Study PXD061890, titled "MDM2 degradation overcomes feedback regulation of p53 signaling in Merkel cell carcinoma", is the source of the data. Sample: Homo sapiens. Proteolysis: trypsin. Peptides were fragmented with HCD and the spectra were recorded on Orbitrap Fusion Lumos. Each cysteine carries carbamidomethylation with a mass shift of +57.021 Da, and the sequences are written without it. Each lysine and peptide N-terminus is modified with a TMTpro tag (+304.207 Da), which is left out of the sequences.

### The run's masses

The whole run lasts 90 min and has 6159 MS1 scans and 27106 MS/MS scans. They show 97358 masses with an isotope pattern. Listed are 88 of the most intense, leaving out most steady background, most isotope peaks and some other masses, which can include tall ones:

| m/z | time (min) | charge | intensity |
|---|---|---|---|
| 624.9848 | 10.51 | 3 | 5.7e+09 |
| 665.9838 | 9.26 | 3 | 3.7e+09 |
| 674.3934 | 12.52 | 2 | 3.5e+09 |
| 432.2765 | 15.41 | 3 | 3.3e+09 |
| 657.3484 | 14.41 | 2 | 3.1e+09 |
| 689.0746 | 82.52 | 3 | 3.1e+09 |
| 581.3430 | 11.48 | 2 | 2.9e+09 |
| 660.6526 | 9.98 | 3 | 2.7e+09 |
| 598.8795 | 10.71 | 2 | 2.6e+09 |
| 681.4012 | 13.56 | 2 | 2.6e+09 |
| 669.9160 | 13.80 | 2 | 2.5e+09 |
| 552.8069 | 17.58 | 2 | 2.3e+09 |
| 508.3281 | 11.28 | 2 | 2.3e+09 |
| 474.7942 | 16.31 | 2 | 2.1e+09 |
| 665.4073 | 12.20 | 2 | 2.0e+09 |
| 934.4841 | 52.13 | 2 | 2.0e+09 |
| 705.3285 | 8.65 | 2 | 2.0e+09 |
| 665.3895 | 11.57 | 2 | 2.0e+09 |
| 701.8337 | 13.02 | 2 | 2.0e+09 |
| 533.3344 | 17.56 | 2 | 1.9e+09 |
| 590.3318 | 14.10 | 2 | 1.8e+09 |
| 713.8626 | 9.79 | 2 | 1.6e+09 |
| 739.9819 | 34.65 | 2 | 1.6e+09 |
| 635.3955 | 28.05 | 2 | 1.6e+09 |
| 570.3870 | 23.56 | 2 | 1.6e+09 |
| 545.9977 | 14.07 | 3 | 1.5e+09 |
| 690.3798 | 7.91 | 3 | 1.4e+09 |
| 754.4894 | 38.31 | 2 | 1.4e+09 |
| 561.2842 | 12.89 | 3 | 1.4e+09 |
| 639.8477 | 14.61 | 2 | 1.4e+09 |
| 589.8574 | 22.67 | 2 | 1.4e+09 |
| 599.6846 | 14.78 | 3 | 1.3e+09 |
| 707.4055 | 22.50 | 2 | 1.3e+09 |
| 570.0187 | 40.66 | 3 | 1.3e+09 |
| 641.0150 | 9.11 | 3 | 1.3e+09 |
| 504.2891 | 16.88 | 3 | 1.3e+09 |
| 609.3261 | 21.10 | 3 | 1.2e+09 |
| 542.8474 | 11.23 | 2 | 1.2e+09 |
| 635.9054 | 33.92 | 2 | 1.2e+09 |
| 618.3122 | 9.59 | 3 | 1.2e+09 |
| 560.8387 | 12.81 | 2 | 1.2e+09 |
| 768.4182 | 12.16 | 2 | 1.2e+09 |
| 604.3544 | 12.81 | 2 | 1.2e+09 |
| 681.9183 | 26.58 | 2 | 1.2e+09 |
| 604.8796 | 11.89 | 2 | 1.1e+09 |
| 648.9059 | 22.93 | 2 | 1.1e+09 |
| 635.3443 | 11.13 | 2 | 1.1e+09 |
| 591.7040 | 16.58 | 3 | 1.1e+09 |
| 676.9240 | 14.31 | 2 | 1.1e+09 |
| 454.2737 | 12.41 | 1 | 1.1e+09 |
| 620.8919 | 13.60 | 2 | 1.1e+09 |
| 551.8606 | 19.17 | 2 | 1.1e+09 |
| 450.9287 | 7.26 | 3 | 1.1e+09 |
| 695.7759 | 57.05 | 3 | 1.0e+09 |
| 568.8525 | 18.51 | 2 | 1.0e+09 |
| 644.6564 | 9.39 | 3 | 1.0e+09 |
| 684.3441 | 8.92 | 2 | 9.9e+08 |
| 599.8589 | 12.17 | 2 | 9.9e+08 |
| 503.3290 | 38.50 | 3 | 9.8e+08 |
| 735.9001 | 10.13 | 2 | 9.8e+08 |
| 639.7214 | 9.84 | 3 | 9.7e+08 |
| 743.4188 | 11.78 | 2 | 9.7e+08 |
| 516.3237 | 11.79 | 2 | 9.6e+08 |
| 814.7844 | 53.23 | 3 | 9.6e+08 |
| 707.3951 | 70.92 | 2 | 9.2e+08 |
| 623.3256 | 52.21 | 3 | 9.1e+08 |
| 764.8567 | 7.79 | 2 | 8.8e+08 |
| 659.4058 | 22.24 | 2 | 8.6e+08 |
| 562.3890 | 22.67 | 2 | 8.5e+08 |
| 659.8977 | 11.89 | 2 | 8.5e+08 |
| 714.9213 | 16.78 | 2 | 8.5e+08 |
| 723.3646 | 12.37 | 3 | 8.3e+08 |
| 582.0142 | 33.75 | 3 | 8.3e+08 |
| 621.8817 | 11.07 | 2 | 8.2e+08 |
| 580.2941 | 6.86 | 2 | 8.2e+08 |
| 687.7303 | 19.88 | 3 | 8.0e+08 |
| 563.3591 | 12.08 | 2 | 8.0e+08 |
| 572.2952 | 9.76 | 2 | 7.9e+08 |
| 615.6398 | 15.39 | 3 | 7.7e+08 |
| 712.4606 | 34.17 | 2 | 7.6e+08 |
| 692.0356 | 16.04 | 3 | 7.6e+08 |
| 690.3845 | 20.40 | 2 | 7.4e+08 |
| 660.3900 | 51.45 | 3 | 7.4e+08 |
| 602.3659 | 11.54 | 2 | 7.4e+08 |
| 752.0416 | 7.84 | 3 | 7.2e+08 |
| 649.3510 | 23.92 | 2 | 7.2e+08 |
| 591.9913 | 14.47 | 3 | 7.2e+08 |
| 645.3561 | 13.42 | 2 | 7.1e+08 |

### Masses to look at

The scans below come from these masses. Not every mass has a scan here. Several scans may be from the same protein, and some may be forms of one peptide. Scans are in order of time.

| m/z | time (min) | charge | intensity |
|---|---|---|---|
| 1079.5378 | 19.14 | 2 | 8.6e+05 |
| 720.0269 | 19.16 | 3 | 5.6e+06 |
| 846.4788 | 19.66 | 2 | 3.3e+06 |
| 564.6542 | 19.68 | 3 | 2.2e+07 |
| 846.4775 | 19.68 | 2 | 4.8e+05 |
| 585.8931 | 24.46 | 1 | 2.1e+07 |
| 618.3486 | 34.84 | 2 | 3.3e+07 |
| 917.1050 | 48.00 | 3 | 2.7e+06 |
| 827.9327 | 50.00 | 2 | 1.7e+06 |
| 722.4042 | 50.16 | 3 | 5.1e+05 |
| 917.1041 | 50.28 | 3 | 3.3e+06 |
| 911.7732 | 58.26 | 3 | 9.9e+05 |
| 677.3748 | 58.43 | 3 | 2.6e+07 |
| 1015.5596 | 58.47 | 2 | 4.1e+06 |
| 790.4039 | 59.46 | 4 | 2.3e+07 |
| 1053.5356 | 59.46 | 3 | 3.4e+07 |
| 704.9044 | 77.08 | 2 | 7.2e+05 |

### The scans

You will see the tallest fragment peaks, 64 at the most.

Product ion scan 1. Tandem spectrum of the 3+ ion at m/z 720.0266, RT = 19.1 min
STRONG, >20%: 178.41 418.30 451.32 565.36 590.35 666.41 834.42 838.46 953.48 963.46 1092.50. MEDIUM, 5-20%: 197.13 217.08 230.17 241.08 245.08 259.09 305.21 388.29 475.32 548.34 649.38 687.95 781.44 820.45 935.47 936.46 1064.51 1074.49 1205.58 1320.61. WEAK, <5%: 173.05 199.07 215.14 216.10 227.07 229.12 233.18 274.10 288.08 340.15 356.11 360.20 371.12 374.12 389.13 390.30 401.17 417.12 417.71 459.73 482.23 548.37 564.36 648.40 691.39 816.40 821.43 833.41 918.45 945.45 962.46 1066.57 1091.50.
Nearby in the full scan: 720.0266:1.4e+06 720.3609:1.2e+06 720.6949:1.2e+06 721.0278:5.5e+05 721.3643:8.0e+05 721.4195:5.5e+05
Peaks accounted for: y1 +K at 451.32, y2 +N at 565.36, y3 +T at 666.41, y4 +D at 781.44, y5 +G at 838.46, y6 +D at 953.48, y7 +I at 1066.57, b1 +L at 418.30, b2 +G at 475.32, b3 +D at 590.35, b5 +ED at 834.42, b6 +E at 963.46, b7 +E at 1092.50, b8 +I at 1205.58, b9 +D at 1320.61, y2-NH3 at 548.34, y3-H2O at 648.40, y3-NH3 at 649.38, y5-H2O at 820.45, y5-NH3 at 821.43, y6-H2O at 935.47, y6-NH3 at 936.46, b5-H2O at 816.40, b6-H2O at 945.45, b7-H2O at 1074.49, a1 at 390.30, a7 at 1064.51, internal GD at 173.05, internal DT-H2O at 199.07, internal TN at 216.10, internal DT at 217.08, internal DE-H2O at 227.07, internal ID at 229.12, internal EE-H2O at 241.08, internal DE at 245.08, internal EE at 259.09, internal GDT at 274.10, internal DGD at 288.08, internal EDE-H2O at 356.11, internal EDE at 374.12, internal DGDT at 389.13, internal IDGD at 401.17, internal GDED at 417.12, whole tag at 305.21
Likeliest peptide: LGDEDEEIDGDTNK, secure, 99%
Protein: DNA polymerase alpha catalytic subunit (POLA1, P09884)

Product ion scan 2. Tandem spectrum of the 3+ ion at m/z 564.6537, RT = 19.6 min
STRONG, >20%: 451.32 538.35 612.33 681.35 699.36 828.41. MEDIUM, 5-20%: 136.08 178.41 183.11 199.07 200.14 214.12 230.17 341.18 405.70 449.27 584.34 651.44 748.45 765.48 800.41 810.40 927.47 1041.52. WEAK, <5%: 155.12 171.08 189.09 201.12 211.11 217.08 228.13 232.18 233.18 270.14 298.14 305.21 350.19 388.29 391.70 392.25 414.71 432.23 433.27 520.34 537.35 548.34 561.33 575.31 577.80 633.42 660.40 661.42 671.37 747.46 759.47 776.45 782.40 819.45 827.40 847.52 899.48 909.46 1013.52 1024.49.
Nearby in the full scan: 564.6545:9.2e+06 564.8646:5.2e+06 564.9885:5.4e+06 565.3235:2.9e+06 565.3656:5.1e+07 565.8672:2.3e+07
Peaks accounted for: y1 +K at 451.32, y2 +S at 538.35, y3 +L at 651.44, y4 +N at 765.48, b1 +S at 392.25, b2 +G at 449.27, b3 +Y at 612.33, b4 +S at 699.36, b5 +E at 828.41, b6 +V at 927.47, b7 +N at 1041.52, y2-H2O at 520.34, y3-H2O at 633.42, y4-H2O at 747.46, y4-NH3 at 748.45, y5-NH3 at 847.52, b4-H2O at 681.35, b5-H2O at 810.40, b6-H2O at 909.46, b7-NH3 at 1024.49, a3 at 584.34, a4 at 671.37, a5 at 800.41, a6 at 899.48, a7 at 1013.52, internal LS-H2O at 183.11, internal SE-CO at 189.09, internal SE-H2O at 199.07, internal NL-CO at 200.14, internal LS at 201.12, internal VN at 214.12, internal SE at 217.08, internal NL at 228.13, immonium Y at 136.08, whole tag at 305.21
Likeliest peptide: SGYSEVNLSK, secure, 99%
Protein: DNA polymerase alpha catalytic subunit (POLA1, P09884)

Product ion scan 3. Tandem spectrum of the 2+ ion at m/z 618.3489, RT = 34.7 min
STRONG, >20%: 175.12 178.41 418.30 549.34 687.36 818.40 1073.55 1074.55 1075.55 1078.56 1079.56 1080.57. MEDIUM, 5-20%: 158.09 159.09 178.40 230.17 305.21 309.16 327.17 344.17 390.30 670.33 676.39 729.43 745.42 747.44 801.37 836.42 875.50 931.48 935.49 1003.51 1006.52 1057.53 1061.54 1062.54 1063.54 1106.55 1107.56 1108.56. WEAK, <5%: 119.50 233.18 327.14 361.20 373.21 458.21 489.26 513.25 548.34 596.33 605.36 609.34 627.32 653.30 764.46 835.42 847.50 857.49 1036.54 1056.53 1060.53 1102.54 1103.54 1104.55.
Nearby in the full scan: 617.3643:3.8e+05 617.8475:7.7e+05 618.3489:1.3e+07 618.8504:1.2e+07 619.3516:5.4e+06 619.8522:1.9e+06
Peaks accounted for: y1 +R at 175.12, y2 +W at 361.20, y3 +Q at 489.26, y5 +PT at 687.36, y6 +M at 818.40, b1 +L at 418.30, b2 +M at 549.34, b4 +PT at 747.44, b5 +Q at 875.50, y1-NH3 at 158.09, y2-NH3 at 344.17, y5-NH3 at 670.33, y6-NH3 at 801.37, b4-H2O at 729.43, b5-H2O at 857.49, a1 at 390.30, a5 at 847.50, precursor-H2O^2 at 609.34, internal PTQ-H2O at 309.16, internal PTQ at 327.17, internal MPTQ at 458.21, internal PTQW at 513.25, immonium W at 159.09, whole tag at 305.21
Likeliest peptide: LMPTQWR, secure, 99%
Protein: Cell division cycle 5-like protein (CDC5L, Q99459)
Probably co-isolated: SVGGACVLVA/2 at m/z 618.85, with b3 at 548.34, b4 at 605.36, b5 at 676.39, b6 at 836.42, b7 at 935.49

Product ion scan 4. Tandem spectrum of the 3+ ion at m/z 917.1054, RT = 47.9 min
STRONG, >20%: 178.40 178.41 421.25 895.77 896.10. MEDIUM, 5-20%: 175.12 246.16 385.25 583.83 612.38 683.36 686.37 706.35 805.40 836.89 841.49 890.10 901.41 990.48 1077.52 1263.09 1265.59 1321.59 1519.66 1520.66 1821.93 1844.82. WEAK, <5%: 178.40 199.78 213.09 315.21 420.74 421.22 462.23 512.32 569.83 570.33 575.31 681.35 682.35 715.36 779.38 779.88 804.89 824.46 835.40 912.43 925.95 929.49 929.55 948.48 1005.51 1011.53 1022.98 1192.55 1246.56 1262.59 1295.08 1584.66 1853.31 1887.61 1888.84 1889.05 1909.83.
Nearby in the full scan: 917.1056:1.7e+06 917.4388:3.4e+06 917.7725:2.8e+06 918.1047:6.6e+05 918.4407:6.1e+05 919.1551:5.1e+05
Peaks accounted for: y1 +R at 175.12, y2 +A at 246.16, y4 +SE at 462.23, y5 +L at 575.31, y6 +M at 706.35, y7 +E at 835.40, y8 +L at 948.48, y9 +E at 1077.52, y10 +D at 1192.55, y11 +E at 1321.59, b3^2 +PAR at 315.21, b5 +PD at 841.49, b5^2 at 421.25, b8^2 +PID at 583.83, b11^2 +M[+15.9949]DE at 779.38, b12^2 +D at 836.89, b13^2 +E at 901.41, y13-CH4SO at 1519.66, y16-CH4SO at 1844.82, b3-NH3 at 612.38, b5-NH3 at 824.46, precursor-CH4SO^3 at 895.77, b11^2 M+1 at 779.88, y13-CH4SO M+1 at 1520.66
Likeliest peptide: PARPDPIDM[+15.9949]DEDELEMLSEAR, secure, 99%
Protein: Cell division cycle 5-like protein (CDC5L, Q99459)

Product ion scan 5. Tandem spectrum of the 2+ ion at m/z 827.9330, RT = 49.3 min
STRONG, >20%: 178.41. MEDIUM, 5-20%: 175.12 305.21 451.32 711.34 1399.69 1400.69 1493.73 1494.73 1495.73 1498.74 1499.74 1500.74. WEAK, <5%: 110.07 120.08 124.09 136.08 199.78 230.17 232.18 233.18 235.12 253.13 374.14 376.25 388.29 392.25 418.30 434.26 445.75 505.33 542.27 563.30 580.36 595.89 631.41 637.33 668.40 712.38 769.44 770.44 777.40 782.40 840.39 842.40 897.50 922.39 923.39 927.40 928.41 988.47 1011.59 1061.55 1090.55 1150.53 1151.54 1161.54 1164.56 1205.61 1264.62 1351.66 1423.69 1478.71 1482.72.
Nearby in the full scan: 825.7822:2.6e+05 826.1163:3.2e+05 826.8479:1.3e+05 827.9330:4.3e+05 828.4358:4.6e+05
Peaks accounted for: y1 +R at 175.12, y8 at 1150.53, b1 +S at 392.25, b2 +L at 505.33, b3 +Y at 668.40, b4 +T at 769.44, b5 +Q at 897.50, immonium F at 120.08, immonium Y at 136.08, whole tag at 305.21, b4 M+1 at 770.44, y8 M+1 at 1151.54
Likeliest peptide: SLYTQLCFYR, probable, 90%
Protein: DNA polymerase alpha catalytic subunit (POLA1, P09884)

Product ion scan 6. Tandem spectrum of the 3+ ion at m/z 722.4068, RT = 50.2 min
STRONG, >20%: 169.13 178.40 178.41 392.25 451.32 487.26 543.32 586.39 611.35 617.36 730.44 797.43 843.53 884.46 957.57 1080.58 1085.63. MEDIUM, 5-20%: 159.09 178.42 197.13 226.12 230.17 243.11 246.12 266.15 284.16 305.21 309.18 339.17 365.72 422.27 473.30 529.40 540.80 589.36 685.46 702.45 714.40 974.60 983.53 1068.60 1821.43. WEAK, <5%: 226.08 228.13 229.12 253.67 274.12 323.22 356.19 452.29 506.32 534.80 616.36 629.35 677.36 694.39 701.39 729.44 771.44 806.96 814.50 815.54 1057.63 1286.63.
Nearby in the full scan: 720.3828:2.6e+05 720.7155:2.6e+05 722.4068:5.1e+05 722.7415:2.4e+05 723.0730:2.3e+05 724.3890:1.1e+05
Peaks accounted for: y1 +K at 451.32, y2 +C at 611.35, y3 +W at 797.43, y4 +S at 884.46, y5 +V at 983.53, y6 +P at 1080.58, y6^2 at 540.80, b1 +S at 392.25, b3 +PQ at 617.36, b4 +L at 730.44, b5 +L at 843.53, b6 +N at 957.57, b7 +Q at 1085.63, b7-NH3 at 1068.60, a3 at 589.36, a4 at 702.45, a5 at 815.54, a7 at 1057.63, internal PV-CO at 169.13, internal PV at 197.13, internal PQ at 226.12, internal LN at 228.13, internal NQ at 243.11, internal SW-CO at 246.12, internal PVS-H2O at 266.15, internal SW at 274.12, internal PVS at 284.16, internal LNQ at 356.19, internal PQLL at 452.29, internal PQLLNQ at 694.39, immonium W at 159.09, whole tag at 305.21
Likeliest peptide: SPQLLNQPVSWCK, secure, 99%
Protein: DNA polymerase alpha catalytic subunit (POLA1, P09884)

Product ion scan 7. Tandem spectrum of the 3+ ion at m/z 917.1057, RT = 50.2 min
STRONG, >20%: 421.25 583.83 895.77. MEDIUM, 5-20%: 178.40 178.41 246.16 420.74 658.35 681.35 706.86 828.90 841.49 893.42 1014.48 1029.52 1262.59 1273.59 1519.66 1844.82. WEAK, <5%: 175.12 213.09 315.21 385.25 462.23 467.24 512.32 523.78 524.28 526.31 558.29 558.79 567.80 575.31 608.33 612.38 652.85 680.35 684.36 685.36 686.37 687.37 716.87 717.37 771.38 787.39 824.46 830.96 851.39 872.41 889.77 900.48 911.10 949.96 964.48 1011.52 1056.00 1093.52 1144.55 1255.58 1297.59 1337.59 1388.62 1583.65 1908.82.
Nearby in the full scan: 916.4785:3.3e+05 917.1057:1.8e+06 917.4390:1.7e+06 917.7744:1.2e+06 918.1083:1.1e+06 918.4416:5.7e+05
The same precursor as scan 4, but 2 min later. A modification may sit on another residue here, which would move the fragments between the two sites. The peaks in common include scan 4's b3^2, b5, b5^2, b8^2, y1, y2, y4 and y5.
Peaks accounted for: y1 +R at 175.12, y2 +A at 246.16, y4 +SE at 462.23, y5 +L at 575.31, y7 +EM[+15.9949] at 851.39, y8 +L at 964.48, y9 +E at 1093.52, y11 +ED at 1337.59, y13 +MD at 1583.65, y16 +PID at 1908.82, b3^2 +PAR at 315.21, b5 +PD at 841.49, b5^2 at 421.25, b7^2 +PI at 526.31, b8^2 +D at 583.83, b10^2 +MD at 706.86, b11^2 +E at 771.38, b12^2 +D at 828.90, b13^2 +E at 893.42, b14^2 +L at 949.96, b15^2 +E at 1014.48, b17^2 +M[+15.9949]L at 1144.55, y5-NH3 at 558.29, y6-CH4SO at 658.35, y7-CH4SO at 787.39, y8-CH4SO at 900.48, y9-CH4SO at 1029.52, y11-CH4SO at 1273.59, y12-CH4SO at 1388.62, y13-CH4SO at 1519.66, y16-CH4SO at 1844.82, b3-NH3 at 612.38, b5-NH3 at 824.46, precursor-CH4SO^3 at 895.77, precursor-H2O^3 at 911.10, internal PD at 213.09
Likeliest peptide: PARPDPIDMDEDELEM[+15.9949]LSEAR, secure, 99%
Protein: Cell division cycle 5-like protein (CDC5L, Q99459)

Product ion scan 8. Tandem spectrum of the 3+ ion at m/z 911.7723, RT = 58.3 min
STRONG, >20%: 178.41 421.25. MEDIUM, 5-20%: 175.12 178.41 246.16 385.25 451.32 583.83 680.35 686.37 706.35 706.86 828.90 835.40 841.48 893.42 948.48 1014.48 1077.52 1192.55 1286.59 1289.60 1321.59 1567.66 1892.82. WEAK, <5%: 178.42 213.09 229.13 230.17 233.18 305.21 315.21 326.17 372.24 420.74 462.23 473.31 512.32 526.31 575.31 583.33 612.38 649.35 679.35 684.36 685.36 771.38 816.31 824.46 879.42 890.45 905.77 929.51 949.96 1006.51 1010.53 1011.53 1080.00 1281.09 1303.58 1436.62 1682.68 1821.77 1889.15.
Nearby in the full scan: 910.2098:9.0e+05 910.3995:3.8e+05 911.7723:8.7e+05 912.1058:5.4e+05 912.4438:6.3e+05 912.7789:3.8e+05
Against scan 4, the neutral mass is about 16.00 Da lighter. Shared peaks include scan 4's y4, y5, y6, y7, y8, y9, y10 and y11. Shifted by that mass, divided by the ion's charge: scan 4's b11^2 to 771.38, b12^2 to 828.90, b13^2 to 893.42.
Peaks accounted for: y1 +R at 175.12, y2 +A at 246.16, y4 +SE at 462.23, y5 +L at 575.31, y6 +M at 706.35, y7 +E at 835.40, y8 +L at 948.48, y9 +E at 1077.52, y10 +D at 1192.55, y11 +E at 1321.59, y12 +D at 1436.62, y13 +M at 1567.66, y14 +D at 1682.68, y16 +PI at 1892.82, b2 +PA at 473.31, b3^2 +R at 315.21, b5 +PD at 841.48, b5^2 at 421.25, b7^2 +PI at 526.31, b8^2 +D at 583.83, b9^2 +M at 649.35, b10^2 +D at 706.86, b11^2 +E at 771.38, b12^2 +D at 828.90, b13^2 +E at 893.42, b14^2 +L at 949.96, b15^2 +E at 1014.48, b16^2 +M at 1080.00, y2-NH3 at 229.13, y11-H2O at 1303.58, b3-NH3 at 612.38, b5-NH3 at 824.46, precursor-H2O^3 at 905.77, internal PD at 213.09, internal DPI at 326.17, whole tag at 305.21
Likeliest peptide: PARPDPIDMDEDELEMLSEAR, secure, 99%
Protein: Cell division cycle 5-like protein (CDC5L, Q99459)

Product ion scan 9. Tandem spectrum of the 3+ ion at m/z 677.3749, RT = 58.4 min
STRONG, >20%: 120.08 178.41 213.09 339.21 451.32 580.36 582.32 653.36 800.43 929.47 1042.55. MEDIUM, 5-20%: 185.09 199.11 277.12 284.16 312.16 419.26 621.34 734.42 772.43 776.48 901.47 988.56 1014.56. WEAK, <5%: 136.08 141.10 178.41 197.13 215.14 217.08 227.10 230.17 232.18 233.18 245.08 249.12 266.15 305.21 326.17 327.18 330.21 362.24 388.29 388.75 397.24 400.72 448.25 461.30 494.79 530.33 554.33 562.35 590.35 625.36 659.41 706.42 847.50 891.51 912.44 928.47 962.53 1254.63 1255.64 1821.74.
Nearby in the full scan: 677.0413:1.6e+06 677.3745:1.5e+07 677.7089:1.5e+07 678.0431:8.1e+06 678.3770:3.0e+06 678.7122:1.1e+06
Peaks accounted for: y1 +K at 451.32, y2 +E at 580.36, y3^2 +P at 339.21, y4 +V at 776.48, y4^2 at 388.75, y5 +D at 891.51, y6 +P at 988.56, y6^2 at 494.79, b1 +N at 419.26, b2 +Y at 582.32, b3 +A at 653.36, b4 +F at 800.43, b5 +E at 929.47, b6 +I at 1042.55, b8 +PD at 1254.63, y2-H2O at 562.35, y3-H2O at 659.41, y3-H2O^2 at 330.21, b5-NH3 at 912.44, a2 at 554.33, a3 at 625.36, a4 at 772.43, a5 at 901.47, a6 at 1014.56, internal PD-CO at 185.09, internal VP at 197.13, internal PE-CO at 199.11, internal PD at 213.09, internal PE at 227.10, internal FE-CO at 249.12, internal FE at 277.12, internal PDV at 312.16, internal IPD at 326.17, immonium F at 120.08, immonium Y at 136.08, whole tag at 305.21, b8 M+1 at 1255.64
Likeliest peptide: NYAFEIPDVPEK, secure, 99%
Protein: DNA polymerase alpha catalytic subunit (POLA1, P09884)

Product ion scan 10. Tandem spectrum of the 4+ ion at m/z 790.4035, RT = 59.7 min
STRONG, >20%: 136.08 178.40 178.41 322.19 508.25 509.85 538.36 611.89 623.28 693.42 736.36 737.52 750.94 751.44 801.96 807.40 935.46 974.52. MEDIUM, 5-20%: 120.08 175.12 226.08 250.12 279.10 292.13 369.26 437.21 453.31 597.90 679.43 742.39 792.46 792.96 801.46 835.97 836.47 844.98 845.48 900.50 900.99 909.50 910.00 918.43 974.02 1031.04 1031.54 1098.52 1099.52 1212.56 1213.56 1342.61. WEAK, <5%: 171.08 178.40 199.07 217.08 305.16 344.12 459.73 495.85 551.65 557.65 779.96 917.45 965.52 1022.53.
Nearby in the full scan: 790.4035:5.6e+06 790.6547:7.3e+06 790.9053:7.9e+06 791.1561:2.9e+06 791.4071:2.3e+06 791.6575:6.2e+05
Peaks accounted for: y1 +R at 175.12, y2 +F at 322.19, y3 +D at 437.21, y4 +A at 508.25, y5 +D at 623.28, y6 +L at 736.36, y7 +A at 807.40, y8 +Q at 935.46, y9 +Y at 1098.52, y10 +N at 1212.56, b1 +K at 737.52, b1^2 at 369.26, b3^2 +PA at 453.31, b4^2 +L at 509.85, b5^2 +G at 538.36, b6^2 +F at 611.89, b7^2 +Y at 693.42, b8^2 +D at 750.94, b9^2 +T at 801.46, b10^2 +S at 844.98, b11^2 +E at 909.50, b12^2 +E at 974.02, b13^2 +N at 1031.04, y2-NH3 at 305.16, y8-H2O at 917.45, y8-NH3 at 918.43, b9-H2O^2 at 792.46, b10-H2O^2 at 835.97, b11-H2O^2 at 900.50, b13-NH3^2 at 1022.53, internal DT-H2O at 199.07, internal DT at 217.08, internal YD at 279.10, internal YQ at 292.13, immonium F at 120.08, immonium Y at 136.08, b8^2 M+1 at 751.44, b9-H2O^2 M+1 at 792.96, b9^2 M+1 at 801.96, b10-H2O^2 M+1 at 836.47, b10^2 M+1 at 845.48, b11-H2O^2 M+1 at 900.99, b11^2 M+1 at 910.00, b12^2 M+1 at 974.52, b13^2 M+1 at 1031.54, y9 M+1 at 1099.52, y10 M+1 at 1213.56
Likeliest peptide: KPALGFYDTSEENYQALDADFR, secure, 99%
Protein: Cell division cycle 5-like protein (CDC5L, Q99459)

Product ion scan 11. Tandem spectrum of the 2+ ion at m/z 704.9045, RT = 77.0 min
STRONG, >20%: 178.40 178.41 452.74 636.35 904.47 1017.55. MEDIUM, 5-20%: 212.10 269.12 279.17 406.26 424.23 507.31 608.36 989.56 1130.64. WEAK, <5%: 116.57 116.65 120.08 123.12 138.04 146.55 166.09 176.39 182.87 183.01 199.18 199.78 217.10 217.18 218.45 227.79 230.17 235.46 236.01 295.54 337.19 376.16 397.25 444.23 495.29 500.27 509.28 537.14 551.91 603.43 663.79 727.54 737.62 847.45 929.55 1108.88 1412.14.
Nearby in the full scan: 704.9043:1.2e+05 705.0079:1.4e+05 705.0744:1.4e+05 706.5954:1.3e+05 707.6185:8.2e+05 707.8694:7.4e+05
Peaks accounted for: y1 +F at 166.09, y2 +L at 279.17, b1 +T at 406.26, b2 +T at 507.31, b3 +E at 636.35, b5 +PN at 847.45, b6 +G at 904.47, b7 +L at 1017.55, b8 +I at 1130.64, a3 at 608.36, a7 at 989.56, internal PN at 212.10, internal PNG at 269.12, internal PNGLI at 495.29, immonium F at 120.08
Likeliest peptide: TTEPNGLILF, uncertain, 50%; TTEPNGLLLF, uncertain, 50%
Mass alone cannot separate the I and L versions.
Protein: Neurexin-3 (NRXN3, Q9Y4C0) (or a close relative)

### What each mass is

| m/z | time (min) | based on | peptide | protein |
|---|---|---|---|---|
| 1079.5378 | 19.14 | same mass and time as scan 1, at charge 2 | LGDEDEEIDGDTNK | POLA1 |
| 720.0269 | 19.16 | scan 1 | LGDEDEEIDGDTNK | POLA1 |
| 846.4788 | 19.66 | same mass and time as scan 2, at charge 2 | SGYSEVNLSK | POLA1 |
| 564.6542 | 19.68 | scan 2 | SGYSEVNLSK | POLA1 |
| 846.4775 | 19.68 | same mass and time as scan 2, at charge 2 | SGYSEVNLSK | POLA1 |
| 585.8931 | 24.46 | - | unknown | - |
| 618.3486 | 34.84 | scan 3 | LMPTQWR | CDC5L |
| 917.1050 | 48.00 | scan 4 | PARPDPIDM[+15.9949]DEDELEMLSEAR | CDC5L |
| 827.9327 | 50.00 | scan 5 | SLYTQLCFYR | POLA1 |
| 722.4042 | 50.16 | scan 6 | SPQLLNQPVSWCK | POLA1 |
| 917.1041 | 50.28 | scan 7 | PARPDPIDMDEDELEM[+15.9949]LSEAR | CDC5L |
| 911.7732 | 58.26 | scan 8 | PARPDPIDMDEDELEMLSEAR | CDC5L |
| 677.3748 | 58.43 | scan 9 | NYAFEIPDVPEK | POLA1 |
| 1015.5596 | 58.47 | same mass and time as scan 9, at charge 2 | NYAFEIPDVPEK | POLA1 |
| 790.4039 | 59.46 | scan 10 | KPALGFYDTSEENYQALDADFR | CDC5L |
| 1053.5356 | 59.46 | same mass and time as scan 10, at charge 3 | KPALGFYDTSEENYQALDADFR | CDC5L |
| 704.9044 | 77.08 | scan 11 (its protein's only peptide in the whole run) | TTEPNGLILF (I or L uncertain) | NRXN3 (or a close relative) (rests on one peptide) |

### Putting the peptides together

- Scans 1, 2, 5, 6 and 9: 5 peptides of DNA polymerase alpha catalytic subunit (POLA1, P09884). These scans cover residues 438-449, 503-515, 816-829, 1387-1396 and 1444-1453 of its 1462 residues.
- Scans 3, 4, 7, 8 and 10: 3 peptides of Cell division cycle 5-like protein (CDC5L, Q99459). These scans cover residues 77-83, 136-156 and 219-240 of its 802 residues.